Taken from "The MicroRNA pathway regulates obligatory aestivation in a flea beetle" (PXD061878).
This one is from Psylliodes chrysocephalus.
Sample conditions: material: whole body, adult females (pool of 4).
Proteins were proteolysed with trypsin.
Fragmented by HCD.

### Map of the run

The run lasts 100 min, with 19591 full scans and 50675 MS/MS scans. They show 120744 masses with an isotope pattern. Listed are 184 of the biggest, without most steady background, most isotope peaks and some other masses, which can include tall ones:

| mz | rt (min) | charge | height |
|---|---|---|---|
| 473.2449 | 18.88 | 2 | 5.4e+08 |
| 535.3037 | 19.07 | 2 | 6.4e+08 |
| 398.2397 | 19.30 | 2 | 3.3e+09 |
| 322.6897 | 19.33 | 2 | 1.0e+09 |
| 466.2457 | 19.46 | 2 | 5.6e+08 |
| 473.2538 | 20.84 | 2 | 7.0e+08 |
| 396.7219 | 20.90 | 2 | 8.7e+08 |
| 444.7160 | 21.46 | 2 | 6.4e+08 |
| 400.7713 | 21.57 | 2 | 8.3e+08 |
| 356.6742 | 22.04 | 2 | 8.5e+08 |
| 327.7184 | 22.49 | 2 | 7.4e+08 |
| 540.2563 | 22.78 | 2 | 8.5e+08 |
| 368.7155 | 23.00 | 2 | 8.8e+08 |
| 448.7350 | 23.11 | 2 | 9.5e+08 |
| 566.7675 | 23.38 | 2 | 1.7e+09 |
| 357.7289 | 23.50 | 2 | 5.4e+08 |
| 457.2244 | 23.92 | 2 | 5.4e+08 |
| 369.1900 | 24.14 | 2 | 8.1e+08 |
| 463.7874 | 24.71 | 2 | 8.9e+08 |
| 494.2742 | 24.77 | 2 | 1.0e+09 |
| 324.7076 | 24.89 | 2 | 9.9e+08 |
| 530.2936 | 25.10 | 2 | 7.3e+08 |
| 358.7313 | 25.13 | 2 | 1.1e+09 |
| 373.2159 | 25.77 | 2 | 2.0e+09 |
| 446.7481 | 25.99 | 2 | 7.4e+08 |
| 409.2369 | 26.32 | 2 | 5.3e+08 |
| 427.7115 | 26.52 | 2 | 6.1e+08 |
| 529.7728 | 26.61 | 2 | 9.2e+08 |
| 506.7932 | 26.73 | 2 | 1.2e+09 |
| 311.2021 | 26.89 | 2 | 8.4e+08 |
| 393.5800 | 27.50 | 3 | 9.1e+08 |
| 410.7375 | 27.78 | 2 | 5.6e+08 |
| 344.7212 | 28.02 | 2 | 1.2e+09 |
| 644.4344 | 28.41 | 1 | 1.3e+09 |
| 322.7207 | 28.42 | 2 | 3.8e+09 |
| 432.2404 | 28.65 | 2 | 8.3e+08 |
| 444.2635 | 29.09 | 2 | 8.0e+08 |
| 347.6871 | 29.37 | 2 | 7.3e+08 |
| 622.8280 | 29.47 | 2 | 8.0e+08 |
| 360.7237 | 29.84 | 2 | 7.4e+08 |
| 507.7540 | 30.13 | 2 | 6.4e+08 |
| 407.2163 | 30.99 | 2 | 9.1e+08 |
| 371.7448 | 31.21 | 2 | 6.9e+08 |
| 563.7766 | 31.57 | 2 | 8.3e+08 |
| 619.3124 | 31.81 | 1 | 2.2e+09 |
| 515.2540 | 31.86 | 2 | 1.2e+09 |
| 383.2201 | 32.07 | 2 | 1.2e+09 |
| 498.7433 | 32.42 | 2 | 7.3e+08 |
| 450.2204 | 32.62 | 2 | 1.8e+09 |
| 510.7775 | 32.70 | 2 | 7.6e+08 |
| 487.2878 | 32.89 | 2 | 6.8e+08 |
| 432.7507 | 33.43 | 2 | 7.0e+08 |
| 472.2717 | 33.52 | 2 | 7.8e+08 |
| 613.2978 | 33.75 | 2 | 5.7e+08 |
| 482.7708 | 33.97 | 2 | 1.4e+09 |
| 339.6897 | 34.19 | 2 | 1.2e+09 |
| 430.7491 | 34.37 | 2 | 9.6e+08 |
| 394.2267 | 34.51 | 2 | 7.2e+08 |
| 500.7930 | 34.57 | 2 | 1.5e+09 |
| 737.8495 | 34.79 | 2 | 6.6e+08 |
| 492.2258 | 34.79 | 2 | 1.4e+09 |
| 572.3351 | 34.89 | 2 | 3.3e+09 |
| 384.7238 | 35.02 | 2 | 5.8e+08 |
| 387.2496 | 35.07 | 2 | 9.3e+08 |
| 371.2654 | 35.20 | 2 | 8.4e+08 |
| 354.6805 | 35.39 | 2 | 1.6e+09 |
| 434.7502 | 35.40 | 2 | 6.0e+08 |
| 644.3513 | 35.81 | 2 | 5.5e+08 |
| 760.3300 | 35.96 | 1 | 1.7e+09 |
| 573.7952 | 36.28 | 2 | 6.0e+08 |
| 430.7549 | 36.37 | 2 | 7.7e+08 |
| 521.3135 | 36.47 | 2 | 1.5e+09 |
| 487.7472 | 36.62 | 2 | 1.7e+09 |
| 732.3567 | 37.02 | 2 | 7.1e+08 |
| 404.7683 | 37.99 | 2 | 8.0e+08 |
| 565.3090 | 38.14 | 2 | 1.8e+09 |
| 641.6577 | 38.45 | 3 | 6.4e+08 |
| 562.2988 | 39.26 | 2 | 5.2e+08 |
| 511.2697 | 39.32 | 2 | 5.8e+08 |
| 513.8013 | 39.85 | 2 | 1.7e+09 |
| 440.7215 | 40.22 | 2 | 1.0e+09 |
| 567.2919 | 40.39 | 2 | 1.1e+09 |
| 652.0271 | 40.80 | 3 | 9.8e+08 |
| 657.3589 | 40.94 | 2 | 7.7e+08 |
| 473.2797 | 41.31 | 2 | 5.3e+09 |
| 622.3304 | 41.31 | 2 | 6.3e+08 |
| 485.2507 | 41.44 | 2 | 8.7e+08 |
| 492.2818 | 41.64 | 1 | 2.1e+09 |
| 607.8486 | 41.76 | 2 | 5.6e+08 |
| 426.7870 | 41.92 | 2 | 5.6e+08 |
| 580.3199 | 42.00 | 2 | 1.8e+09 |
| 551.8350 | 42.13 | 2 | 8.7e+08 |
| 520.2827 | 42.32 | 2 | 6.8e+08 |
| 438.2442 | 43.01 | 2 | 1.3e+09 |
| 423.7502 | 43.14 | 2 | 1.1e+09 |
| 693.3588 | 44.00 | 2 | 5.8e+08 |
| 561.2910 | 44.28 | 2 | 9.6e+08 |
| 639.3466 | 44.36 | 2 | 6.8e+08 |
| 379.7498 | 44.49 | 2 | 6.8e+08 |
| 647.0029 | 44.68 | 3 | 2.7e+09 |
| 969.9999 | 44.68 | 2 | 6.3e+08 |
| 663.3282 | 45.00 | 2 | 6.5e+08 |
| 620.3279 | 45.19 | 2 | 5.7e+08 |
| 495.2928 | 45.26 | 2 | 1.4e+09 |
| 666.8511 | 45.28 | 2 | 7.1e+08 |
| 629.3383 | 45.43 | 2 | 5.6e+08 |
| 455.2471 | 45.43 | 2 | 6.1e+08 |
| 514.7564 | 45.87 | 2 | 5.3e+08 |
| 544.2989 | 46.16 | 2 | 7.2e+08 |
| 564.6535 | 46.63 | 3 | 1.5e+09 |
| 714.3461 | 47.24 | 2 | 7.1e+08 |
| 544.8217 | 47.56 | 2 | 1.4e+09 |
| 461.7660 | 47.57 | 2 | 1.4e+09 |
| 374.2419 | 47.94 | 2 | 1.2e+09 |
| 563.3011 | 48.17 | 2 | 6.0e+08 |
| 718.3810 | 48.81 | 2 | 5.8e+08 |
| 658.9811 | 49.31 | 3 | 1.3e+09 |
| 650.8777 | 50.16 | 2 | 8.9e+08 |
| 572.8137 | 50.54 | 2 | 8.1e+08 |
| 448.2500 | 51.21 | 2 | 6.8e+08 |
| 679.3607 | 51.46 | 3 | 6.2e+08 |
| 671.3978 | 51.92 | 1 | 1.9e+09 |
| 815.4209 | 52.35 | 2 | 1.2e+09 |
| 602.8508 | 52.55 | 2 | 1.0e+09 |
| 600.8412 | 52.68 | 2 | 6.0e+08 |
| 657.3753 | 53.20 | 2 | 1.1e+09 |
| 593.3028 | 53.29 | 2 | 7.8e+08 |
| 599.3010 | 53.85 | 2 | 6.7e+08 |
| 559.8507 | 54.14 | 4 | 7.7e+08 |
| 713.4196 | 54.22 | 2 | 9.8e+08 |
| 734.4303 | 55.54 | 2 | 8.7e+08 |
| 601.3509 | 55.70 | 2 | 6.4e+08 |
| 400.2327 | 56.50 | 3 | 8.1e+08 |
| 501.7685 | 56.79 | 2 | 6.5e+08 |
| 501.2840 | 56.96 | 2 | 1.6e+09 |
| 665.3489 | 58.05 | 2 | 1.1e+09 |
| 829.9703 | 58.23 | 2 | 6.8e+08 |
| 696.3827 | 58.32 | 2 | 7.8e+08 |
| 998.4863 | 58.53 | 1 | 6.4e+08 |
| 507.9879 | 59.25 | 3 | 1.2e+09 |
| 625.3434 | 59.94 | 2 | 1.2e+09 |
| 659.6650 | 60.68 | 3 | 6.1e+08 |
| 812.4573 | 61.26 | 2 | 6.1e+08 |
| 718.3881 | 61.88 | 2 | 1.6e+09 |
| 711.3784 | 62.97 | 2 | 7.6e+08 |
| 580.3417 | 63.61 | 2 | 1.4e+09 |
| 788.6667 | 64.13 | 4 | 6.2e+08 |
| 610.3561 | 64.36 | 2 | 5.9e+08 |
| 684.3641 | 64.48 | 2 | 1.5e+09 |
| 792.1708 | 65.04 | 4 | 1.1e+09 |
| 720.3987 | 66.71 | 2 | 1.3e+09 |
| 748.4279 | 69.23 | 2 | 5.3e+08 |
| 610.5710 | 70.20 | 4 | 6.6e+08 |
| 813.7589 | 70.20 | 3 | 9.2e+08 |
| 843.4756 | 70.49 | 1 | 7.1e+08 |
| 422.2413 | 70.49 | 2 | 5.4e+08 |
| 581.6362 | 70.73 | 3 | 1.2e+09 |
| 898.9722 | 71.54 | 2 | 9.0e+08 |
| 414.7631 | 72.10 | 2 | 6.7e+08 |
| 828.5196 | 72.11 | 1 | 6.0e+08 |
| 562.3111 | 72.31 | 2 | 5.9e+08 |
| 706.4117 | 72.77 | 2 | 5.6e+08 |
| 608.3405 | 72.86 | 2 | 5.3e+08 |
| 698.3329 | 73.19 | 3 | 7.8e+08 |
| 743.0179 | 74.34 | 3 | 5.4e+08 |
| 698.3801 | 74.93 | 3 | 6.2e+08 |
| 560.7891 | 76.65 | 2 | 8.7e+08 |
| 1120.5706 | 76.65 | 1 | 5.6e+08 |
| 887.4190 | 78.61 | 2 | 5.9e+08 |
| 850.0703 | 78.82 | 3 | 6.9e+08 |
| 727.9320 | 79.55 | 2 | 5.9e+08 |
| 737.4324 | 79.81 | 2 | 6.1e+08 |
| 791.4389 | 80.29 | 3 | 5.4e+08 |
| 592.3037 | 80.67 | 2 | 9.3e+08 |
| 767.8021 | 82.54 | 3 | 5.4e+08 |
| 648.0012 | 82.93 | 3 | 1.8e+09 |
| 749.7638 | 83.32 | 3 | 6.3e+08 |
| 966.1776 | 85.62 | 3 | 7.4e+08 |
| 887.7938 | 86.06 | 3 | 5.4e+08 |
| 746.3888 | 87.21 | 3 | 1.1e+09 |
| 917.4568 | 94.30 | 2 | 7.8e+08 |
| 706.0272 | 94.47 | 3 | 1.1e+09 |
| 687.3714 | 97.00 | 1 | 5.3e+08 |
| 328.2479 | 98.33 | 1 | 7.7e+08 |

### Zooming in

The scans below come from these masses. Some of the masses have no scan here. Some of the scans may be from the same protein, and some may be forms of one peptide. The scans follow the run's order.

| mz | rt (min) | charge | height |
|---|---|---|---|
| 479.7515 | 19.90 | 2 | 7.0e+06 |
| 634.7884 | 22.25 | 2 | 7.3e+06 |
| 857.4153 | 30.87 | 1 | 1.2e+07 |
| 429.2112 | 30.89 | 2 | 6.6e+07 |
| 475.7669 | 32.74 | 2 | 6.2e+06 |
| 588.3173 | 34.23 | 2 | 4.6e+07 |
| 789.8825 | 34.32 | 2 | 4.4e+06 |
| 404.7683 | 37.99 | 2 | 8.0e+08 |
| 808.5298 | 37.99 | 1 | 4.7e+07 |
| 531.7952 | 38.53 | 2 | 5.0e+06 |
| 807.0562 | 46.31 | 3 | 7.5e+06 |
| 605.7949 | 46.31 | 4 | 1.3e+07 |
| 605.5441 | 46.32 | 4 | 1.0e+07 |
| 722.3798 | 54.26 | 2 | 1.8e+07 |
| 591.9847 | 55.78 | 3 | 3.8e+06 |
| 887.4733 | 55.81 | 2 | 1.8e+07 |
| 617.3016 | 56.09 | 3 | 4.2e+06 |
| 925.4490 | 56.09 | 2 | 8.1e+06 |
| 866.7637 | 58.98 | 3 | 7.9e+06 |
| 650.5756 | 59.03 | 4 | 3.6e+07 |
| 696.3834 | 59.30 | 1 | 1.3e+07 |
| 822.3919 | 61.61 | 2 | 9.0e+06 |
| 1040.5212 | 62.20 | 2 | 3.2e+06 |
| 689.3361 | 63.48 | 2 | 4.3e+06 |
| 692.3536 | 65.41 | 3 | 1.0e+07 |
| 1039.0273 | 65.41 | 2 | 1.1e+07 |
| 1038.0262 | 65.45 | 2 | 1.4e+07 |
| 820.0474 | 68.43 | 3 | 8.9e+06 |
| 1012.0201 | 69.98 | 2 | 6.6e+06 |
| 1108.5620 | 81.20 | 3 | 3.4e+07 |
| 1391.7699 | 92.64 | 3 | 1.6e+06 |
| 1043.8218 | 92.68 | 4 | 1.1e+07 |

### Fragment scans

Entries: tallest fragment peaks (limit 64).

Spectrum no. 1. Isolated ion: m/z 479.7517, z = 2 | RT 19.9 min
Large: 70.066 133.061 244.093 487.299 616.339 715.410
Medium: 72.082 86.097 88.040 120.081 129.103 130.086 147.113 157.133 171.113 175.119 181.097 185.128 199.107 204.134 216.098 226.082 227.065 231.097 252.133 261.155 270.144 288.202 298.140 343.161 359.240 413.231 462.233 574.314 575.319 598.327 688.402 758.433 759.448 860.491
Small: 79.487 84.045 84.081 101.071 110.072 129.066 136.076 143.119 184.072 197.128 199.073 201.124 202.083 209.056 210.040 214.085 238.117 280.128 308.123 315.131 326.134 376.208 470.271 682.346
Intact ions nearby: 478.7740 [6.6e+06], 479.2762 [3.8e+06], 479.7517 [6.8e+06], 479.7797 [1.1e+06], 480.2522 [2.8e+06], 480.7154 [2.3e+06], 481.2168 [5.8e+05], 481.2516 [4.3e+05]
Potential peptides:
1) DQVEQALR (firm)
Protein: UV excision repair protein RAD23 (PSYICH_LOCUS12371, A0A9P0D8S6)
Annotated peaks:
- 175.12: y1 +R
- 288.20: y2 +L
- 359.24: y3 +A
- 487.30: y4 +Q
- 616.34: y5 +E
- 715.41: y6 +V
- 244.09: b2 +DQ
- 343.16: b3 +V
- 470.27: y4-NH3
- 598.33: y5-H2O
- 413.23: y7-H2O++
- 226.08: b2-H2O
- 227.07: b2-NH3
- 326.13: b3-NH3
- 88.04: a1
- 216.10: a2
- 157.13: internal AL-CO
- 185.13: internal AL
- 72.08: imm V
- 84.05: imm E-H2O
- 86.10: imm L/I
- 101.07: imm Q

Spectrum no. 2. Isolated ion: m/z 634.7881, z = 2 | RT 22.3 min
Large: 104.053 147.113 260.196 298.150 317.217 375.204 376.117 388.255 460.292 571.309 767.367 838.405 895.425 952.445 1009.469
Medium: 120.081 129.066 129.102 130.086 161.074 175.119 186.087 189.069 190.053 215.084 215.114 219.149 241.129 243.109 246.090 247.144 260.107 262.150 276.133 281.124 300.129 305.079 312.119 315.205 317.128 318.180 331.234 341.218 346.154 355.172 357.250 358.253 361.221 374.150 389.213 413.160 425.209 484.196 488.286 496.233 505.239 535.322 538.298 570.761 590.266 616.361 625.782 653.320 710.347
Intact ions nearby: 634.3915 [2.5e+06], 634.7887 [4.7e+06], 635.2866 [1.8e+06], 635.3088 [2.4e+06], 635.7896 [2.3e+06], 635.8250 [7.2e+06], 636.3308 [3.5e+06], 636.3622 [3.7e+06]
Potential peptides:
1) AGMGGGAGGDLYSR (firm)
Protein: RRM domain-containing protein (PSYICH_LOCUS2705, A0A9P0CIU7)
Annotated peaks:
- 175.12: y1 +R
- 262.15: y2 +S
- 425.21: y3 +Y
- 538.30: y4 +L
- 653.32: y5 +D
- 710.35: y6 +G
- 767.37: y7 +G
- 838.41: y8 +A
- 895.43: y9 +G
- 952.45: y10 +G
- 1009.47: y11 +G
- 505.24: y11++
- 570.76: y12++ +M
- 129.07: b2 +AG
- 260.11: b3 +M
- 317.13: b4 +G
- 374.15: b5 +G
- 496.23: y11-H2O++
- 590.27: y13-H2O++
- 413.16: b6-H2O
- 484.20: b7-H2O
- 346.15: a5
- 625.78: parent-H2O++
- 161.07: internal GM-CO
- 186.09: internal GGA
- 189.07: internal GM
- 243.11: internal GGGA
- 246.09: internal GMG
- 104.05: imm M

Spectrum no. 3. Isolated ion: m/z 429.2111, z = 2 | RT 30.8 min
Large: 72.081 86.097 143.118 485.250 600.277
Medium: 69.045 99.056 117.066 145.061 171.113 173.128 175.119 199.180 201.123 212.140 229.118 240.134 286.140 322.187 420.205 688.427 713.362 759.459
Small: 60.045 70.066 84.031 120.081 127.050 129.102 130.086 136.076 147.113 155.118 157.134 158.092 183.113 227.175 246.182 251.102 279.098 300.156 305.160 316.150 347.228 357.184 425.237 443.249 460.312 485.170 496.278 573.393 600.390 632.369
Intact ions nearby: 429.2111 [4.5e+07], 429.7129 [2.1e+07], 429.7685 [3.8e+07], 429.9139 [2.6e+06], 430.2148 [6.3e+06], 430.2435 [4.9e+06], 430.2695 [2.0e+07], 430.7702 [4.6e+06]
Potential peptides:
1) GSLDYFR (firm)
Protein: thioredoxin-dependent peroxiredoxin (PSYICH_LOCUS310, A0A9P0CIT6)
Annotated peaks:
- 175.12: y1 +R
- 322.19: y2 +F
- 485.25: y3 +Y
- 600.28: y4 +D
- 713.36: y5 +L
- 357.18: y5++
- 145.06: b2 +GS
- 158.09: y1-NH3
- 305.16: y2-NH3
- 127.05: b2-H2O
- 240.13: b3-H2O
- 117.07: a2
- 420.21: parent-H2O++
- 173.13: internal SL-CO
- 183.11: internal SL-H2O
- 201.12: internal SL
- 229.12: internal LD
- 251.10: internal DY-CO
- 279.10: internal DY
- 316.15: internal SLD
- 60.05: imm S
- 86.10: imm L/I
- 120.08: imm F
- 136.08: imm Y
Likely interfering peptide: VADILTVK, charge 2, m/z 429.77; its peaks: y1 147.11, b2 171.11, y2 246.18, b3 286.14, y3 347.23, y4 460.31, y5 573.39, y6 688.43, y7 759.46

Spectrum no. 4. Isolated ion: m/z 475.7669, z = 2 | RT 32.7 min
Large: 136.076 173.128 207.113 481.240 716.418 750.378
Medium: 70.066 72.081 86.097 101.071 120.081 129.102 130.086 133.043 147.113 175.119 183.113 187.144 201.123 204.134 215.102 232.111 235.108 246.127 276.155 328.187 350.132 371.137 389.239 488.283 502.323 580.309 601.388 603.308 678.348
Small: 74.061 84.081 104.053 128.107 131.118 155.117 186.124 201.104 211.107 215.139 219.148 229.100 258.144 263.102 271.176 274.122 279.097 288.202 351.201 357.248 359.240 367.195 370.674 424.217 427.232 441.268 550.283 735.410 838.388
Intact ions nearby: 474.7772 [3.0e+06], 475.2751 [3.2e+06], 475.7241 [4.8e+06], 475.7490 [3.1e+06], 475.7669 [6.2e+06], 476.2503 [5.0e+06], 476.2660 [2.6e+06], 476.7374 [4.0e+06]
Potential peptides:
1) AYDVLLEK (good)
Protein: thioredoxin-dependent peroxiredoxin (PSYICH_LOCUS310, A0A9P0CIT6)
Annotated peaks:
- 147.11: y1 +K
- 276.16: y2 +E
- 389.24: y3 +L
- 502.32: y4 +L
- 601.39: y5 +V
- 716.42: y6 +D
- 235.11: b2 +AY
- 350.13: b3 +D
- 129.10: y1-H2O
- 130.09: y1-NH3
- 258.14: y2-H2O
- 207.11: a2
- 328.19: internal DVL
- 441.27: internal DVLL
- 72.08: imm V
- 84.08: imm K-NH3
- 86.10: imm L/I
- 136.08: imm Y

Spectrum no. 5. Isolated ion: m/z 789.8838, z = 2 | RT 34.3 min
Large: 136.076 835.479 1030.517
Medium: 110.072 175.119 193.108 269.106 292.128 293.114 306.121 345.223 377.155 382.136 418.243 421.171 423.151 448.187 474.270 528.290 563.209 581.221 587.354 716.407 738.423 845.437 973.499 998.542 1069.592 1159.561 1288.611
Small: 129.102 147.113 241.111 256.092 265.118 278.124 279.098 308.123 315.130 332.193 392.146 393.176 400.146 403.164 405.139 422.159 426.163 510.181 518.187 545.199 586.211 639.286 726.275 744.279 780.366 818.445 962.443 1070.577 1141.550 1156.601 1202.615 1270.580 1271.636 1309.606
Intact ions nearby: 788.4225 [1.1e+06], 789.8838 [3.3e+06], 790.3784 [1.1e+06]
Potential peptides:
1) SGYDSAYPPLPQQR (firm)
Protein: RRM domain-containing protein (PSYICH_LOCUS2705, A0A9P0CIU7)
Annotated peaks:
- 175.12: y1 +R
- 528.29: y4 +PQQ
- 738.42: y6 +PL
- 835.48: y7 +P
- 418.24: y7++
- 998.54: y8 +Y
- 1156.60: y10 +SA
- 1271.64: y11 +D
- 308.12: b3 +SGY
- 423.15: b4 +D
- 510.18: b5 +S
- 581.22: b6 +A
- 744.28: b7 +Y
- 818.45: y7-NH3
- 405.14: b4-H2O
- 563.21: b6-H2O
- 726.28: b7-H2O
- 279.10: internal YD
- 136.08: imm Y

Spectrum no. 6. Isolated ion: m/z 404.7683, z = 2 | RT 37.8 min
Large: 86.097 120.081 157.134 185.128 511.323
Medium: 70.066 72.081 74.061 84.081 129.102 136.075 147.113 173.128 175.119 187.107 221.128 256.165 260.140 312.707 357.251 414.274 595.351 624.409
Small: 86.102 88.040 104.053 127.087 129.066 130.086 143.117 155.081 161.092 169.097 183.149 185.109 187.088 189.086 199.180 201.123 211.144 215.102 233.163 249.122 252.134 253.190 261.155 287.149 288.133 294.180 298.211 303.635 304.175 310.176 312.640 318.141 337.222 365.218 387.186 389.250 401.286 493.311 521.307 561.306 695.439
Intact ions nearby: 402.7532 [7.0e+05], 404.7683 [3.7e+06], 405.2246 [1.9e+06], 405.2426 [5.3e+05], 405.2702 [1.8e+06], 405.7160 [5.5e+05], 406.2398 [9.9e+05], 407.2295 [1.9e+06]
Potential peptides:
1) LALPGPLK (firm)
Protein: Cytochrome b-c1 complex subunit 10 (PSYICH_LOCUS11911, A0A9P0D687)
Annotated peaks:
- 147.11: y1 +K
- 357.25: y3 +PL
- 414.27: y4 +G
- 511.32: y5 +P
- 256.17: y5++
- 624.41: y6 +L
- 312.71: y6++
- 695.44: y7 +A
- 185.13: b2 +LA
- 298.21: b3 +L
- 129.10: y1-H2O
- 130.09: y1-NH3
- 157.13: a2
- 127.09: internal PG-CO
- 155.08: internal PG
- 183.15: internal LP-CO
- 211.14: internal LP
- 252.13: internal PGP
- 365.22: internal LPGP
- 70.07: imm P
- 84.08: imm K-NH3
- 86.10: imm L/I

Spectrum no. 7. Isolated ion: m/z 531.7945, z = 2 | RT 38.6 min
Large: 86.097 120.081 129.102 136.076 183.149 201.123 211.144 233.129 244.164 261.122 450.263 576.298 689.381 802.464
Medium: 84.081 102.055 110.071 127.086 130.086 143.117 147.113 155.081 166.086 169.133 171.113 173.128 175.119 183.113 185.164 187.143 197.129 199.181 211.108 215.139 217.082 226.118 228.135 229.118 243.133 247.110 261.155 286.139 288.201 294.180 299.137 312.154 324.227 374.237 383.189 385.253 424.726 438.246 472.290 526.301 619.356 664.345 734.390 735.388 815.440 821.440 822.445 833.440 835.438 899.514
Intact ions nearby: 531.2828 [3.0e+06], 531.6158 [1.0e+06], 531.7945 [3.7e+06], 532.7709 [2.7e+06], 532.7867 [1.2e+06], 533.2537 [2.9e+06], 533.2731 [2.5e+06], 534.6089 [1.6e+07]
Potential peptides:
1) YPLLSDINK (firm)
Protein: thioredoxin-dependent peroxiredoxin (PSYICH_LOCUS310, A0A9P0CIT6)
Annotated peaks:
- 147.11: y1 +K
- 261.16: y2 +N
- 374.24: y3 +I
- 576.30: y5 +SD
- 689.38: y6 +L
- 802.46: y7 +L
- 899.51: y8 +P
- 450.26: y8++
- 261.12: b2 +YP
- 129.10: y1-H2O
- 130.09: y1-NH3
- 233.13: a2
- 173.13: internal LS-CO
- 183.11: internal LS-H2O
- 183.15: internal PL-CO
- 201.12: internal LS
- 211.14: internal PL
- 228.14: internal IN
- 229.12: internal DI
- 324.23: internal PLL
- 84.08: imm K-NH3
- 86.10: imm L/I
- 136.08: imm Y

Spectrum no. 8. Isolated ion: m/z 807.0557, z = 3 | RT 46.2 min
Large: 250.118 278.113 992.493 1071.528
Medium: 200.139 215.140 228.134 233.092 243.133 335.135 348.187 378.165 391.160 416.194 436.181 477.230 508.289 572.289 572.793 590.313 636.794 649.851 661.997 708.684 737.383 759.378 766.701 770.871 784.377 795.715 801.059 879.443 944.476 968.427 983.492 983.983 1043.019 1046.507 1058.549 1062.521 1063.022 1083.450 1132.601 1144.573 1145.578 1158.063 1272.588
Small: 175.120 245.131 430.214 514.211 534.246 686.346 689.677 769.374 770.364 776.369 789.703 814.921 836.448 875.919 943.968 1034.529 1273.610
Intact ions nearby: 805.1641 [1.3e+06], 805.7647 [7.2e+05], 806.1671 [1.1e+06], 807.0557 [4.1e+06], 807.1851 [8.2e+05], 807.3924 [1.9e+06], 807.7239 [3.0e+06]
Potential peptides:
1) NYGTPEEEQHRLEVFLENSK (firm)
Protein: Cathepsin propeptide inhibitor domain-containing protein (PSYICH_LOCUS2606, A0A9P0CL34)
Annotated peaks:
- 348.19: y3 +NSK
- 477.23: y4 +E
- 590.31: y5 +L
- 737.38: y6 +F
- 836.45: y7 +V
- 814.92: y13++
- 879.44: y14++ +E
- 943.97: y15++ +E
- 992.49: y16++ +P
- 1043.02: y17++ +T
- 1071.53: y18++ +G
- 278.11: b2 +NY
- 335.14: b3 +G
- 436.18: b4 +T
- 983.49: y16-H2O++
- 983.98: y16-NH3++
- 1062.52: y18-H2O++
- 1063.02: y18-NH3++
- 250.12: a2
- 801.06: parent-H2O+++
- 215.14: internal LE-CO
- 243.13: internal LE
- 944.48: y15++ isotope

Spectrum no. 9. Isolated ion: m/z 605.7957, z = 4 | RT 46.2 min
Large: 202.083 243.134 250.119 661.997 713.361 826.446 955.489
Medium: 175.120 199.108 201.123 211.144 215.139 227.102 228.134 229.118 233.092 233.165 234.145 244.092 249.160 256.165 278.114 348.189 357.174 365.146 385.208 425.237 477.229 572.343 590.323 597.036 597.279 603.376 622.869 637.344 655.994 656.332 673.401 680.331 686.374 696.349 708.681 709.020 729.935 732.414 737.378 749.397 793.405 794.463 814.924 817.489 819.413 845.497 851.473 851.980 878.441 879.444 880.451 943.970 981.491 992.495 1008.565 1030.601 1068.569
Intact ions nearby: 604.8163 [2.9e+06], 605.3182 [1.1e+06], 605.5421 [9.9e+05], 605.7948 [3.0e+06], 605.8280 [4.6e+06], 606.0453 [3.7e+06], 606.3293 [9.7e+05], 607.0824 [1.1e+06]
Potential peptides:
1) NYGTPEEEQHRLEVFLENSK picked at isotope +1 (firm)
Protein: Cathepsin propeptide inhibitor domain-containing protein (PSYICH_LOCUS2606, A0A9P0CL34)
Annotated peaks:
- 234.15: y2 +SK
- 348.19: y3 +N
- 477.23: y4 +E
- 737.38: y6 +FL
- 686.37: y11++
- 814.92: y13++ +EQ
- 879.44: y14++ +E
- 943.97: y15++ +E
- 992.50: y16++ +P
- 662.00: y16+++
- 278.11: b2 +NY
- 250.12: a2

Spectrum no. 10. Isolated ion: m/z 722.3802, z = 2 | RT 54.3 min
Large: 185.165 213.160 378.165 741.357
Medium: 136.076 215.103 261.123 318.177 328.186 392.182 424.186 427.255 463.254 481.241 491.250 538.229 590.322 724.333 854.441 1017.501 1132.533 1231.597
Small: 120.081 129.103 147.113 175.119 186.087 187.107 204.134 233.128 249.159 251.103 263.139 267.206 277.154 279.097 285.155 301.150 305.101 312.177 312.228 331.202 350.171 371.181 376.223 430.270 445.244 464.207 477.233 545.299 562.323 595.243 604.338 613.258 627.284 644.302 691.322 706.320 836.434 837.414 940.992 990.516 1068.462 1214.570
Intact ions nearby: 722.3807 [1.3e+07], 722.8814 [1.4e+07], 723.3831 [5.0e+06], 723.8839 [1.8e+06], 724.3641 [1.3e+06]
Potential peptides:
1) VIVDYIPYYNGK (firm)
Protein: Cytochrome b-c1 complex subunit 10 (PSYICH_LOCUS11911, A0A9P0D687)
Annotated peaks:
- 147.11: y1 +K
- 204.13: y2 +G
- 318.18: y3 +N
- 481.24: y4 +Y
- 644.30: y5 +Y
- 741.36: y6 +P
- 371.18: y6++
- 854.44: y7 +I
- 1017.50: y8 +Y
- 1132.53: y9 +D
- 1231.60: y10 +V
- 213.16: b2 +VI
- 312.23: b3 +V
- 427.26: b4 +D
- 590.32: b5 +Y
- 129.10: y1-H2O
- 187.11: y2-NH3
- 301.15: y3-NH3
- 724.33: y6-NH3
- 837.41: y7-NH3
- 1214.57: y10-NH3
- 185.17: a2
- 562.32: a5
- 215.10: internal VD
- 233.13: internal PY-CO
- 249.16: internal YI-CO
- 251.10: internal DY-CO
- 261.12: internal PY
- 277.15: internal YI
- 279.10: internal DY
- 328.19: internal IVD
- 378.17: internal VDY
- 392.18: internal DYI
- 424.19: internal PYY
- 491.25: internal IVDY
- 538.23: internal PYYN
- 136.08: imm Y

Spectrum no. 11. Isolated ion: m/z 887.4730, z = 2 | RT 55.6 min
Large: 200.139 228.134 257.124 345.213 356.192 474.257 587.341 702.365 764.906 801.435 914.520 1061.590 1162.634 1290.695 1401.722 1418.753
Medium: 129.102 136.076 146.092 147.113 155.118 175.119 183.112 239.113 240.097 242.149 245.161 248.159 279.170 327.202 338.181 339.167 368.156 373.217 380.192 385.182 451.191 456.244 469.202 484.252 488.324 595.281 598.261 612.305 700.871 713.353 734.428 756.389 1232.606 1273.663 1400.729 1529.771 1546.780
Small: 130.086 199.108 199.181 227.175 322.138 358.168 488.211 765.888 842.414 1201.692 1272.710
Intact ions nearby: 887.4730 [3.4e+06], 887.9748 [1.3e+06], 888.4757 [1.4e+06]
Potential peptides:
1) NLQQQTFIVDIEPTK (firm)
Protein: UV excision repair protein RAD23 (PSYICH_LOCUS12371, A0A9P0D8S6)
Annotated peaks:
- 147.11: y1 +K
- 248.16: y2 +T
- 345.21: y3 +P
- 474.26: y4 +E
- 587.34: y5 +I
- 702.37: y6 +D
- 801.44: y7 +V
- 914.52: y8 +I
- 1061.59: y9 +F
- 1162.63: y10 +T
- 1290.70: y11 +Q
- 1418.75: y12 +Q
- 228.13: b2 +NL
- 356.19: b3 +Q
- 484.25: b4 +Q
- 612.31: b5 +Q
- 713.35: b6 +T
- 129.10: y1-H2O
- 130.09: y1-NH3
- 327.20: y3-H2O
- 456.24: y4-H2O
- 1273.66: y11-NH3
- 1401.72: y12-NH3
- 700.87: y12-H2O++
- 1529.77: y13-NH3
- 764.91: y13-H2O++
- 338.18: b3-H2O
- 339.17: b3-NH3
- 595.28: b5-NH3
- 842.41: b7-H2O
- 200.14: a2
- 199.11: internal PT
- 242.15: internal LQ
- 257.12: internal QQ
- 385.18: internal QQQ

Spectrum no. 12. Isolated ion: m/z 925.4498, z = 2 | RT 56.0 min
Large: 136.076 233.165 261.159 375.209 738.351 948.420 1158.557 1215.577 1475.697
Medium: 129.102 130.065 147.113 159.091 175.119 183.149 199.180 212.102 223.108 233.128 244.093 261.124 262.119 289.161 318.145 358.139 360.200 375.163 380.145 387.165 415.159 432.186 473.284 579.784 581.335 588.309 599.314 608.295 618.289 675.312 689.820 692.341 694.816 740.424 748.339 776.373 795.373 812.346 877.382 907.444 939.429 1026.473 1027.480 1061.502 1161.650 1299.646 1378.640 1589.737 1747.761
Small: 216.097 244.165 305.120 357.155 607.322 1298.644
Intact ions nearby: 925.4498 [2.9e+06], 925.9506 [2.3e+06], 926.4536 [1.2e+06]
Potential peptides:
1) LFNPYGPIAEC[Carbamidomethyl]DIANR (firm)
Protein: RRM domain-containing protein (PSYICH_LOCUS2705, A0A9P0CIU7)
Annotated peaks:
- 175.12: y1 +R
- 289.16: y2 +N
- 360.20: y3 +A
- 473.28: y4 +I
- 588.31: y5 +D
- 748.34: y6 +C[Carbamidomethyl]
- 877.38: y7 +E
- 948.42: y8 +A
- 1061.50: y9 +I
- 1158.56: y10 +P
- 579.78: y10++
- 1215.58: y11 +G
- 608.30: y11++
- 1378.64: y12 +Y
- 689.82: y12++
- 1475.70: y13 +P
- 738.35: y13++
- 1589.74: y14 +N
- 795.37: y14++
- 261.16: b2 +LF
- 692.34: b6
- 618.29: b5-NH3
- 675.31: b6-NH3
- 233.17: a2
- 212.10: internal NP
- 233.13: internal PY-CO
- 261.12: internal PY
- 262.12: internal FN
- 318.15: internal PYG
- 375.16: internal NPY
- 432.19: internal NPYG
- 136.08: imm Y

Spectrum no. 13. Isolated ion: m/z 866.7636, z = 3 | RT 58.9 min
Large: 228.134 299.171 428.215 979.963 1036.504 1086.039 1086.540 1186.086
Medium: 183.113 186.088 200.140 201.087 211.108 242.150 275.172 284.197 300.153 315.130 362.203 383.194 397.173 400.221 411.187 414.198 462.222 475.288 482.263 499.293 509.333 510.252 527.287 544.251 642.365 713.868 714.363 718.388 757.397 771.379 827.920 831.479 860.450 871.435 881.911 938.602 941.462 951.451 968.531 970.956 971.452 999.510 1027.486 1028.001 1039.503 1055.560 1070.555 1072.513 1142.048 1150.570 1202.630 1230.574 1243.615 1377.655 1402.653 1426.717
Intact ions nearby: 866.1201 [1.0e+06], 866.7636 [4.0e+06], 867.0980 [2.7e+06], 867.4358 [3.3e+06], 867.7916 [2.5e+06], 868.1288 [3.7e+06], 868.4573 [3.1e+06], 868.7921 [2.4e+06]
Potential peptides:
1) LNAEVIGC[Carbamidomethyl]SIDSHFSHLGWINTK (firm)
Protein: thioredoxin-dependent peroxiredoxin (PSYICH_LOCUS310, A0A9P0CIT6)
Annotated peaks:
- 362.20: y3 +NTK
- 475.29: y4 +I
- 718.39: y6 +GW
- 831.48: y7 +L
- 968.53: y8 +H
- 1055.56: y9 +S
- 1202.63: y10 +F
- 1426.72: y12 +SH
- 713.87: y12++
- 771.38: y13++ +D
- 827.92: y14++ +I
- 871.44: y15++ +S
- 951.45: y16++ +C[Carbamidomethyl]
- 979.96: y17++ +G
- 1036.50: y18++ +I
- 1086.04: y19++ +V
- 1150.57: y20++ +E
- 1186.09: y21++ +A
- 228.13: b2 +LN
- 299.17: b3 +A
- 428.22: b4 +E
- 527.29: b5 +V
- 970.96: y17-H2O++
- 971.45: y17-NH3++
- 1142.05: y20-NH3++
- 211.11: b2-NH3
- 411.19: b4-NH3
- 510.25: b5-NH3
- 200.14: a2
- 400.22: a4
- 186.09: internal NA
- 201.09: internal AE
- 315.13: internal NAE
- 414.20: internal NAEV
- 714.36: y12++ isotope
- 1086.54: y19++ isotope

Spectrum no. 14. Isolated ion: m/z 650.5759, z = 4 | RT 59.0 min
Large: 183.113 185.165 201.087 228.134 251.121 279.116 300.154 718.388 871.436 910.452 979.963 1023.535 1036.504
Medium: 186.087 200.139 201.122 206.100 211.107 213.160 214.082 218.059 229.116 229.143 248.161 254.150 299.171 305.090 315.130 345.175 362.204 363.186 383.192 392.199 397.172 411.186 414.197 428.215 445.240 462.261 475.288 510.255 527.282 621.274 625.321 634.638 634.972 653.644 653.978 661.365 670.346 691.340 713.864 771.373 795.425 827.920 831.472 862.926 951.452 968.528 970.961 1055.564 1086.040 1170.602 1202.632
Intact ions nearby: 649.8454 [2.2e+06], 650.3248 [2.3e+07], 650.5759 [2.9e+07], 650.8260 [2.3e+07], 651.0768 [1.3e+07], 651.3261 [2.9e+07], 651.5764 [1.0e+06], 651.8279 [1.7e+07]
Potential peptides:
1) LNAEVIGC[Carbamidomethyl]SIDSHFSHLGWINTK picked at isotope +1 (firm)
Protein: thioredoxin-dependent peroxiredoxin (PSYICH_LOCUS310, A0A9P0CIT6)
Annotated peaks:
- 248.16: y2 +TK
- 362.20: y3 +N
- 475.29: y4 +I
- 661.37: y5 +W
- 718.39: y6 +G
- 831.47: y7 +L
- 968.53: y8 +H
- 1055.56: y9 +S
- 1202.63: y10 +F
- 670.35: y11++ +H
- 713.86: y12++ +S
- 771.37: y13++ +D
- 827.92: y14++ +I
- 871.44: y15++ +S
- 951.45: y16++ +C[Carbamidomethyl]
- 634.64: y16+++
- 979.96: y17++ +G
- 653.64: y17+++
- 1036.50: y18++ +I
- 691.34: y18+++
- 1086.04: y19++ +V
- 228.13: b2 +LN
- 299.17: b3 +A
- 428.22: b4 +E
- 527.28: b5 +V
- 345.18: y3-NH3
- 229.14: y4-H2O++
- 862.93: y15-NH3++
- 970.96: y17-H2O++
- 211.11: b2-NH3
- 411.19: b4-NH3
- 510.26: b5-NH3
- 200.14: a2
- 183.11: internal SI-H2O
- 185.17: internal VI-CO
- 186.09: internal NA
- 201.09: internal AE
- 201.12: internal SI
- 213.16: internal VI
- 218.06: internal GC[Carbamidomethyl]
- 300.15: internal AEV
- 305.09: internal GC[Carbamidomethyl]S
- 315.13: internal NAE
- 414.20: internal NAEV
- 634.97: y16+++ isotope
- 653.98: y17+++ isotope

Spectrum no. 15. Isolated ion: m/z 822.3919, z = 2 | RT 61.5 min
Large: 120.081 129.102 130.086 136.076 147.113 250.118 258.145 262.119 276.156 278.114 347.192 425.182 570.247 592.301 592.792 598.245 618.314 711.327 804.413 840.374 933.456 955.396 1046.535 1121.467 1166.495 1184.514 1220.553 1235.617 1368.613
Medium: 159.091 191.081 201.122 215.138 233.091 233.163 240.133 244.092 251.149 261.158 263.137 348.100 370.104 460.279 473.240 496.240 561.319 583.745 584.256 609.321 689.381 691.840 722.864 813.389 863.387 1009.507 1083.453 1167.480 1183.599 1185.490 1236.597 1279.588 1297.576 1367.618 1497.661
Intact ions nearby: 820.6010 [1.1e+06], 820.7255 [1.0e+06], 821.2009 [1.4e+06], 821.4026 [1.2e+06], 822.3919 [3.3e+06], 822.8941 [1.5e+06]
Potential peptides:
1) C[Pyro-carbamidomethyl]GFLHLEDQTLAEK (fair)
Protein: RRM domain-containing protein (PSYICH_LOCUS2705, A0A9P0CIU7), if the peptide is right
Annotated peaks:
- 147.11: y1 +K
- 276.16: y2 +E
- 347.19: y3 +A
- 460.28: y4 +L
- 561.32: y5 +T
- 689.38: y6 +Q
- 804.41: y7 +D
- 933.46: y8 +E
- 1046.54: y9 +L
- 1183.60: y10 +H
- 592.30: y10++
- 348.10: b3 +C[Pyro-carbamidomethyl]GF
- 598.25: b5 +LH
- 711.33: b6 +L
- 840.37: b7 +E
- 955.40: b8 +D
- 1083.45: b9 +Q
- 1184.51: b10 +T
- 1297.58: b11 +L
- 1368.61: b12 +A
- 1497.66: b13 +E
- 129.10: y1-H2O
- 130.09: y1-NH3
- 258.15: y2-H2O
- 1166.50: b10-H2O
- 1167.48: b10-NH3
- 583.75: b10-H2O++
- 1279.59: b11-H2O
- 570.25: a5
- 813.39: parent-H2O++
- 215.14: internal TL
- 233.16: internal FL-CO
- 244.09: internal DQ
- 251.15: internal LH
- 261.16: internal FL
- 120.08: imm F

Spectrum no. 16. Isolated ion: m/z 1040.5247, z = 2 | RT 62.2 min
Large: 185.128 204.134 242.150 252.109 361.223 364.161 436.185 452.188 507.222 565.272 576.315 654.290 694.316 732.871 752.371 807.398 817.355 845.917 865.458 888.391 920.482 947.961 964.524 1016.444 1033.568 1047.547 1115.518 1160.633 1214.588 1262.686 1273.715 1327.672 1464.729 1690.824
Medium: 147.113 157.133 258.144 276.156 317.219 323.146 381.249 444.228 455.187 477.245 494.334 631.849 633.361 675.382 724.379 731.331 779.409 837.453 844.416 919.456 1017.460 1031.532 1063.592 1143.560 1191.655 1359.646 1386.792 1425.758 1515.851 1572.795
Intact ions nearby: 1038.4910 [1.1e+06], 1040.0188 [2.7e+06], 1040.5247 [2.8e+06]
Potential peptides:
1) ALGFPEHLVVQAYFAC[Carbamidomethyl]EK picked at isotope +1 (firm)
Protein: UV excision repair protein RAD23 (PSYICH_LOCUS12371, A0A9P0D8S6)
Annotated peaks:
- 147.11: y1 +K
- 276.16: y2 +E
- 436.19: y3 +C[Carbamidomethyl]
- 507.22: y4 +A
- 654.29: y5 +F
- 817.36: y6 +Y
- 888.39: y7 +A
- 1016.44: y8 +Q
- 1115.52: y9 +V
- 1214.59: y10 +V
- 1327.67: y11 +L
- 1464.73: y12 +H
- 732.87: y12++
- 1690.82: y14 +PE
- 845.92: y14++
- 919.46: y15++ +F
- 947.96: y16++ +G
- 185.13: b2 +AL
- 242.15: b3 +G
- 752.37: b7
- 865.46: b8 +L
- 964.52: b9 +V
- 1063.59: b10 +V
- 1191.66: b11 +Q
- 1262.69: b12 +A
- 631.85: b12++
- 1425.76: b13 +Y
- 258.14: y2-H2O
- 157.13: a2
- 724.38: a7
- 364.16: internal PEH
- 477.25: internal PEHL
- 576.32: internal PEHLV
- 675.38: internal PEHLVV

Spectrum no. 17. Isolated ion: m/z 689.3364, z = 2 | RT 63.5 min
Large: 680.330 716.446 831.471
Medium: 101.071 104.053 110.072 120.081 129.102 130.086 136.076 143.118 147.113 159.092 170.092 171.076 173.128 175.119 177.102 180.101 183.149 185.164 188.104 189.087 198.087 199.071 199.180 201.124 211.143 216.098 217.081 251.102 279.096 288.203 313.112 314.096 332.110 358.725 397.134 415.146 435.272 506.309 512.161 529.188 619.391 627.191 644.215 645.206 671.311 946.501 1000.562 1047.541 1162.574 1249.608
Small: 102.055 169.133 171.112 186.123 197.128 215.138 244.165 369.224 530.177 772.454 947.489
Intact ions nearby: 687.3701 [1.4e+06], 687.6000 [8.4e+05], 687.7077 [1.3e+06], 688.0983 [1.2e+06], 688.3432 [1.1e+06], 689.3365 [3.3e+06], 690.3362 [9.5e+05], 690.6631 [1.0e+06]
Potential peptides:
1) QSDTDDPLAFLR (firm)
Protein: UV excision repair protein RAD23 (PSYICH_LOCUS12371, A0A9P0D8S6)
Annotated peaks:
- 175.12: y1 +R
- 288.20: y2 +L
- 435.27: y3 +F
- 506.31: y4 +A
- 619.39: y5 +L
- 716.45: y6 +P
- 358.73: y6++
- 831.47: y7 +D
- 946.50: y8 +D
- 1047.54: y9 +T
- 1162.57: y10 +D
- 1249.61: y11 +S
- 216.10: b2 +QS
- 198.09: b2-H2O
- 199.07: b2-NH3
- 313.11: b3-H2O
- 314.10: b3-NH3
- 415.15: b4-NH3
- 529.19: b5-H2O
- 530.18: b5-NH3
- 644.22: b6-H2O
- 645.21: b6-NH3
- 101.07: a1
- 188.10: a2
- 680.33: parent-H2O++
- 183.15: internal PL-CO
- 189.09: internal DT-CO
- 211.14: internal PL
- 217.08: internal DT
- 332.11: internal DTD
- 120.08: imm F

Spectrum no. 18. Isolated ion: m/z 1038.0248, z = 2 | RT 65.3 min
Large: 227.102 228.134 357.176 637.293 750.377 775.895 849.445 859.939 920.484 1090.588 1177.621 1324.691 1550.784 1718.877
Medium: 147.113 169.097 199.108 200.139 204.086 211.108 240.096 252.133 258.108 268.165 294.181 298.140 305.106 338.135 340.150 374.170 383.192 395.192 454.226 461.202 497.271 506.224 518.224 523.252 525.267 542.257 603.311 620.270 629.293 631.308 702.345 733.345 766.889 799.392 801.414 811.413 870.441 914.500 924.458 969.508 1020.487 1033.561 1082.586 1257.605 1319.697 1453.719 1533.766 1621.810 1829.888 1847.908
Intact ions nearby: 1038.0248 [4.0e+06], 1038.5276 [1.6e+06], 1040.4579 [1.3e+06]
Potential peptides:
1) VQEPAPEFSGIAVINNDFK (firm)
Protein: thioredoxin-dependent peroxiredoxin (PSYICH_LOCUS310, A0A9P0CIT6)
Annotated peaks:
- 147.11: y1 +K
- 294.18: y2 +F
- 523.25: y4 +ND
- 637.29: y5 +N
- 750.38: y6 +I
- 849.45: y7 +V
- 920.48: y8 +A
- 1033.56: y9 +I
- 1090.59: y10 +G
- 1177.62: y11 +S
- 1324.69: y12 +F
- 1453.72: y13 +E
- 1550.78: y14 +P
- 775.90: y14++
- 1621.81: y15 +A
- 811.41: y15++
- 1718.88: y16 +P
- 859.94: y16++
- 1847.91: y17 +E
- 924.46: y17++
- 228.13: b2 +VQ
- 357.18: b3 +E
- 454.23: b4 +P
- 525.27: b5 +A
- 506.22: y4-NH3
- 620.27: y5-NH3
- 1533.77: y14-NH3
- 766.89: y14-H2O++
- 211.11: b2-NH3
- 340.15: b3-NH3
- 733.35: b7-H2O
- 200.14: a2
- 497.27: a5
- 169.10: internal PA
- 199.11: internal EP-CO
- 227.10: internal EP
- 240.10: internal QE-H2O
- 258.11: internal QE
- 298.14: internal EPA
- 374.17: internal PEF
- 395.19: internal EPAP
- 461.20: internal PEFS
- 518.22: internal PEFSG
- 542.26: internal PAPEF
- 629.29: internal PAPEFS
- 631.31: internal PEFSGI

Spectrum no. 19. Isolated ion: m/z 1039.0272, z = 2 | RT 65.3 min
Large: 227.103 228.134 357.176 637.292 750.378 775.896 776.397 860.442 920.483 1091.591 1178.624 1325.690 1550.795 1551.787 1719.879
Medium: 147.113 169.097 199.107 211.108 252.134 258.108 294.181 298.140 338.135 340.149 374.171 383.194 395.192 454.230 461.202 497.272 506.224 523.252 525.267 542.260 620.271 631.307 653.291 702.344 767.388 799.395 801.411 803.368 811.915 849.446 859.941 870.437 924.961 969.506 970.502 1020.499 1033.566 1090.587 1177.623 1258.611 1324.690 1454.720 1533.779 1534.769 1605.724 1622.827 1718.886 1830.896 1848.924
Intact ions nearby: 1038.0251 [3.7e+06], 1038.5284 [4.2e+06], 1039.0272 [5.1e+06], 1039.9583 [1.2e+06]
Potential peptides:
1) VQEPAPEFSGIAVINNDFK picked at isotope +2 (firm)
Protein: thioredoxin-dependent peroxiredoxin (PSYICH_LOCUS310, A0A9P0CIT6)
Annotated peaks:
- 147.11: y1 +K
- 294.18: y2 +F
- 523.25: y4 +ND
- 637.29: y5 +N
- 750.38: y6 +I
- 849.45: y7 +V
- 920.48: y8 +A
- 1033.57: y9 +I
- 1090.59: y10 +G
- 1177.62: y11 +S
- 1324.69: y12 +F
- 1550.80: y14 +PE
- 775.90: y14++
- 1718.89: y16 +PA
- 859.94: y16++
- 228.13: b2 +VQ
- 357.18: b3 +E
- 454.23: b4 +P
- 525.27: b5 +A
- 506.22: y4-NH3
- 620.27: y5-NH3
- 767.39: y14-NH3++
- 1830.90: y17-NH3
- 211.11: b2-NH3
- 340.15: b3-NH3
- 497.27: a5
- 169.10: internal PA
- 199.11: internal EP-CO
- 227.10: internal EP
- 258.11: internal QE
- 298.14: internal EPA
- 374.17: internal PEF
- 395.19: internal EPAP
- 461.20: internal PEFS
- 542.26: internal PAPEF
- 631.31: internal PEFSGI
- 776.40: y14++ isotope
- 860.44: y16++ isotope
- 1091.59: y10 isotope
- 1178.62: y11 isotope
- 1325.69: y12 isotope
- 1551.79: y14 isotope
- 1719.88: y16 isotope

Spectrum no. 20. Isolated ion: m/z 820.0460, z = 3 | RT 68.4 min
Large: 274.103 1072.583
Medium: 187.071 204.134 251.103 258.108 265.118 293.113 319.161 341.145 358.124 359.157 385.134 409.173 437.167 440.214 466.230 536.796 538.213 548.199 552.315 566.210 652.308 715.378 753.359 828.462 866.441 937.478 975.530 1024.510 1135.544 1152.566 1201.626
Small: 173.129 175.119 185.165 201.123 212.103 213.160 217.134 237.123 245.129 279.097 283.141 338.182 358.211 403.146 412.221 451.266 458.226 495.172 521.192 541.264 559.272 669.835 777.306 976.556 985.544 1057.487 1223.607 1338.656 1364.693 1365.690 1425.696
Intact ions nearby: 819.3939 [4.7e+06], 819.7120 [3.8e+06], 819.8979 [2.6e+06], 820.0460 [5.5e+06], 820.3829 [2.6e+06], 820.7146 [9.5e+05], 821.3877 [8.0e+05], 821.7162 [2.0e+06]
Potential peptides:
1) GEATVTYDDPNAAQSAITWFDGK picked at isotope +1 (firm)
Protein: RNA-binding protein cabeza (PSYICH_LOCUS2957, A0A9P0CGZ2)
Annotated peaks:
- 204.13: y2 +GK
- 319.16: y3 +D
- 466.23: y4 +F
- 652.31: y5 +W
- 753.36: y6 +T
- 866.44: y7 +I
- 937.48: y8 +A
- 1024.51: y9 +S
- 1152.57: y10 +Q
- 1223.61: y11 +A
- 187.07: b2 +GE
- 258.11: b3 +A
- 359.16: b4 +T
- 458.23: b5 +V
- 559.27: b6 +T
- 1135.54: y10-NH3
- 341.15: b4-H2O
- 440.21: b5-H2O
- 541.26: b6-H2O
- 283.14: internal PNA
- 495.17: internal TYDD

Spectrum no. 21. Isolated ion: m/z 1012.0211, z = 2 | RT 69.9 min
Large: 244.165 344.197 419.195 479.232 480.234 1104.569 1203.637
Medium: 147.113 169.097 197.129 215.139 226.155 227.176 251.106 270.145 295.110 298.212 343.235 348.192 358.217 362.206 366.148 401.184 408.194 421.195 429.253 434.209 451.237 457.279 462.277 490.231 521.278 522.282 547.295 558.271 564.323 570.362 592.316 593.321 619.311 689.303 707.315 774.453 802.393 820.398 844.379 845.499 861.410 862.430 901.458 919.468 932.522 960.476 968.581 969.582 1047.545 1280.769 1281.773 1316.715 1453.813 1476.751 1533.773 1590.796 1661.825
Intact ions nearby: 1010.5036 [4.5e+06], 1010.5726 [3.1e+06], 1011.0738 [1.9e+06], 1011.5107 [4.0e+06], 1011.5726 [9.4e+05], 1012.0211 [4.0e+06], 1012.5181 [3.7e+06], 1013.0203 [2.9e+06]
Potential peptides:
1) LTFAGGC[Carbamidomethyl]LVGDSAGFINVPK (fair)
Annotated peaks:
- 147.11: y1 +K
- 244.17: y2 +P
- 343.24: y3 +V
- 457.28: y4 +N
- 570.36: y5 +I
- 774.45: y7 +GF
- 845.50: y8 +A
- 932.52: y9 +S
- 1047.55: y10 +D
- 1104.57: y11 +G
- 1203.64: y12 +V
- 1316.72: y13 +L
- 1476.75: y14 +C[Carbamidomethyl]
- 1533.77: y15 +G
- 1590.80: y16 +G
- 1661.83: y17 +A
- 215.14: b2 +LT
- 362.21: b3 +F
- 547.30: b6 +AGG
- 707.32: b7 +C[Carbamidomethyl]
- 820.40: b8 +L
- 919.47: b9 +V
- 226.16: y2-H2O
- 593.32: y12-H2O++
- 197.13: b2-H2O
- 344.20: b3-H2O
- 689.30: b7-H2O
- 802.39: b8-H2O
- 901.46: b9-H2O

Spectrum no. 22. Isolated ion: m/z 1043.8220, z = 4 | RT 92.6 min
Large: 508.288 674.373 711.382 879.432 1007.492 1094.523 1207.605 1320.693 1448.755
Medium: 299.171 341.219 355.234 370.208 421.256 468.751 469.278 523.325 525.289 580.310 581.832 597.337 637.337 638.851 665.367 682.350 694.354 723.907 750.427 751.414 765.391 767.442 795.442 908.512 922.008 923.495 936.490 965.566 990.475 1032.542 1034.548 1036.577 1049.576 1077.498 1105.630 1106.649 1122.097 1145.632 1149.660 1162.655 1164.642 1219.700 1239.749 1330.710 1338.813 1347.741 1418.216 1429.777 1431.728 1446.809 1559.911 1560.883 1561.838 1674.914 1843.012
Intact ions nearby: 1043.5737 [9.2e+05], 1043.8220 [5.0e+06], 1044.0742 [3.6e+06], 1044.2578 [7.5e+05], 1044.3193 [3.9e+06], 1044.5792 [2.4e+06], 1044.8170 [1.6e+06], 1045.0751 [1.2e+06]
Potential peptides:
1) QVIQQNPQLLNAVLQQIGQTNPALLQLISQNQESFVR picked at isotope +1 (firm)
Protein: UV excision repair protein RAD23 (PSYICH_LOCUS12371, A0A9P0D8S6)
Annotated peaks:
- 421.26: y3 +FVR
- 508.29: y4 +S
- 637.34: y5 +E
- 765.39: y6 +Q
- 879.43: y7 +N
- 1007.49: y8 +Q
- 1094.52: y9 +S
- 1207.61: y10 +I
- 1320.69: y11 +L
- 1448.76: y12 +Q
- 1561.84: y13 +L
- 1674.91: y14 +L
- 1843.01: y16 +PA
- 922.01: y16++
- 1122.10: y20++
- 341.22: b3 +QVI
- 469.28: b4 +Q
- 597.34: b5 +Q
- 711.38: b6 +N
- 936.49: b8 +PQ
- 1049.58: b9 +L
- 1162.66: b10 +L
- 1347.74: b12 +NA
- 1446.81: b13 +V
- 1077.50: y9-NH3
- 1431.73: y12-NH3
- 580.31: b5-NH3
- 694.35: b6-NH3
- 1032.54: b9-NH3
- 1145.63: b10-NH3
- 1330.71: b12-NH3
- 1429.78: b13-NH3
- 299.17: internal LNA
- 355.23: internal QLL
- 370.21: internal IQQ
- 523.33: internal PALLQ

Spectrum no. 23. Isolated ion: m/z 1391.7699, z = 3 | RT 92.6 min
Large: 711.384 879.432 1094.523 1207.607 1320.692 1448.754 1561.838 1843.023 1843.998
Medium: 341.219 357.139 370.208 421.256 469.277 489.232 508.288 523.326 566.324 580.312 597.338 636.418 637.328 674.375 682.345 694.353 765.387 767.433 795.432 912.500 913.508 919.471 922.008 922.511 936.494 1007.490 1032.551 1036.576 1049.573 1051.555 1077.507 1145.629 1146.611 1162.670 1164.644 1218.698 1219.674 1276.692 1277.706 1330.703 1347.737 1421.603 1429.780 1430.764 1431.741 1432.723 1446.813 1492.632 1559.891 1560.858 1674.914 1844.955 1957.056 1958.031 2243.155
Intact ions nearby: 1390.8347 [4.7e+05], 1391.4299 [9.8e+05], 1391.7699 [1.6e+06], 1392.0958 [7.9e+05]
Potential peptides:
1) QVIQQNPQLLNAVLQQIGQTNPALLQLISQNQESFVR picked at isotope +2 (good)
Protein: UV excision repair protein RAD23 (PSYICH_LOCUS12371, A0A9P0D8S6)
Annotated peaks:
- 421.26: y3 +FVR
- 508.29: y4 +S
- 637.33: y5 +E
- 765.39: y6 +Q
- 879.43: y7 +N
- 1007.49: y8 +Q
- 1094.52: y9 +S
- 1207.61: y10 +I
- 1320.69: y11 +L
- 1448.75: y12 +Q
- 1561.84: y13 +L
- 1674.91: y14 +L
- 1843.02: y16 +PA
- 922.01: y16++
- 1957.06: y17 +N
- 2243.16: y20 +GQT
- 341.22: b3 +QVI
- 469.28: b4 +Q
- 597.34: b5 +Q
- 711.38: b6 +N
- 936.49: b8 +PQ
- 1049.57: b9 +L
- 1162.67: b10 +L
- 1276.69: b11 +N
- 1347.74: b12 +A
- 1446.81: b13 +V
- 1559.89: b14 +L
- 1077.51: y9-NH3
- 1431.74: y12-NH3
- 913.51: y16-NH3++
- 580.31: b5-NH3
- 694.35: b6-NH3
- 919.47: b8-NH3
- 1032.55: b9-NH3
- 1145.63: b10-NH3
- 1330.70: b12-NH3
- 1429.78: b13-NH3
- 370.21: internal IQQ
- 523.33: internal PALLQ
- 922.51: y16++ isotope
- 1277.71: b11 isotope

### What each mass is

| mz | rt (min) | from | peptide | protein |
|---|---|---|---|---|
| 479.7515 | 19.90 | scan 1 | DQVEQALR | UV excision repair protein RAD23 (A0A9P0D8S6) |
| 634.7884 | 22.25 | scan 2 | AGMGGGAGGDLYSR | RRM domain-containing protein (A0A9P0CIU7) |
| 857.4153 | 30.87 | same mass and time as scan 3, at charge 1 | GSLDYFR | thioredoxin-dependent peroxiredoxin (A0A9P0CIT6) |
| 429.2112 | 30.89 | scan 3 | GSLDYFR | thioredoxin-dependent peroxiredoxin (A0A9P0CIT6) |
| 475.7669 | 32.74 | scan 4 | AYDVLLEK | thioredoxin-dependent peroxiredoxin (A0A9P0CIT6) |
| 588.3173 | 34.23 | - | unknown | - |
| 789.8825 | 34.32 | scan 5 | SGYDSAYPPLPQQR | RRM domain-containing protein (A0A9P0CIU7) |
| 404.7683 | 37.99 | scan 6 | LALPGPLK | Cytochrome b-c1 complex subunit 10 (A0A9P0D687) |
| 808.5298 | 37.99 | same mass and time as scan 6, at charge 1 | LALPGPLK | Cytochrome b-c1 complex subunit 10 (A0A9P0D687) |
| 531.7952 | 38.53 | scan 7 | YPLLSDINK | thioredoxin-dependent peroxiredoxin (A0A9P0CIT6) |
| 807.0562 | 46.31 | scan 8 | NYGTPEEEQHRLEVFLENSK | Cathepsin propeptide inhibitor domain-containing protein (A0A9P0CL34) |
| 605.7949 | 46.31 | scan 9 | NYGTPEEEQHRLEVFLENSK picked at isotope +1 | Cathepsin propeptide inhibitor domain-containing protein (A0A9P0CL34) |
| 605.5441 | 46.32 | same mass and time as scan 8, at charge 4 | NYGTPEEEQHRLEVFLENSK | Cathepsin propeptide inhibitor domain-containing protein (A0A9P0CL34) |
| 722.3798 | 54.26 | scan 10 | VIVDYIPYYNGK | Cytochrome b-c1 complex subunit 10 (A0A9P0D687) |
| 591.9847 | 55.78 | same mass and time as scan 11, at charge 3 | NLQQQTFIVDIEPTK | UV excision repair protein RAD23 (A0A9P0D8S6) |
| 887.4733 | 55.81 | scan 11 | NLQQQTFIVDIEPTK | UV excision repair protein RAD23 (A0A9P0D8S6) |
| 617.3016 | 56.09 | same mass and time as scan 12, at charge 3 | LFNPYGPIAEC[Carbamidomethyl]DIANR | RRM domain-containing protein (A0A9P0CIU7) |
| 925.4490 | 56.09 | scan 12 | LFNPYGPIAEC[Carbamidomethyl]DIANR | RRM domain-containing protein (A0A9P0CIU7) |
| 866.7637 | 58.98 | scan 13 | LNAEVIGC[Carbamidomethyl]SIDSHFSHLGWINTK | thioredoxin-dependent peroxiredoxin (A0A9P0CIT6) |
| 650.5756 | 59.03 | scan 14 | LNAEVIGC[Carbamidomethyl]SIDSHFSHLGWINTK picked at isotope +1 | thioredoxin-dependent peroxiredoxin (A0A9P0CIT6) |
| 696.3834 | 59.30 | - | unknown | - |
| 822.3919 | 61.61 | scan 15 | C[Pyro-carbamidomethyl]GFLHLEDQTLAEK (uncertain) | RRM domain-containing protein (A0A9P0CIU7), if the peptide is right |
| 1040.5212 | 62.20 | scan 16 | ALGFPEHLVVQAYFAC[Carbamidomethyl]EK picked at isotope +1 | UV excision repair protein RAD23 (A0A9P0D8S6) |
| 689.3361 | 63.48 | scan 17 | QSDTDDPLAFLR | UV excision repair protein RAD23 (A0A9P0D8S6) |
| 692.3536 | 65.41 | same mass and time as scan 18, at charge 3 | VQEPAPEFSGIAVINNDFK | thioredoxin-dependent peroxiredoxin (A0A9P0CIT6) |
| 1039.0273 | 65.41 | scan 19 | VQEPAPEFSGIAVINNDFK picked at isotope +2 | thioredoxin-dependent peroxiredoxin (A0A9P0CIT6) |
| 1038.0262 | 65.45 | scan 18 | VQEPAPEFSGIAVINNDFK | thioredoxin-dependent peroxiredoxin (A0A9P0CIT6) |
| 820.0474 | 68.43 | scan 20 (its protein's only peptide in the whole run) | GEATVTYDDPNAAQSAITWFDGK picked at isotope +1 | RNA-binding protein cabeza (A0A9P0CGZ2) (rests on one peptide) |
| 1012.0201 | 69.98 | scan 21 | LTFAGGC[Carbamidomethyl]LVGDSAGFINVPK (uncertain) | - |
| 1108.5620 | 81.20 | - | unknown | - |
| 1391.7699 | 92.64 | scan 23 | QVIQQNPQLLNAVLQQIGQTNPALLQLISQNQESFVR picked at isotope +2 | UV excision repair protein RAD23 (A0A9P0D8S6) |
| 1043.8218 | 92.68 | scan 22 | QVIQQNPQLLNAVLQQIGQTNPALLQLISQNQESFVR picked at isotope +1 | UV excision repair protein RAD23 (A0A9P0D8S6) |

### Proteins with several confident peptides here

- Scans 1, 11, 16, 17, 22 and 23: 5 peptides of UV excision repair protein RAD23 (PSYICH_LOCUS12371, A0A9P0D8S6). These scans cover residues 7-21, 159-166, 205-216, 226-262 and 315-332 of its 348 residues.
- Scans 2, 5 and 12: 3 peptides of RRM domain-containing protein (PSYICH_LOCUS2705, A0A9P0CIU7). These scans cover residues 29-44, 248-261 and 363-376 of its 392 residues. Scan 15 may belong here too.
- Scans 3, 4, 7, 13, 14, 18 and 19: 5 peptides of thioredoxin-dependent peroxiredoxin (PSYICH_LOCUS310, A0A9P0CIT6). These scans cover residues 40-58, 100-122, 133-141, 146-153 and 221-227 of its 239 residues.
- Scans 6 and 10: 2 peptides of Cytochrome b-c1 complex subunit 10 (PSYICH_LOCUS11911, A0A9P0D687). These scans cover residues 10-17 and 53-64 of its 68 residues.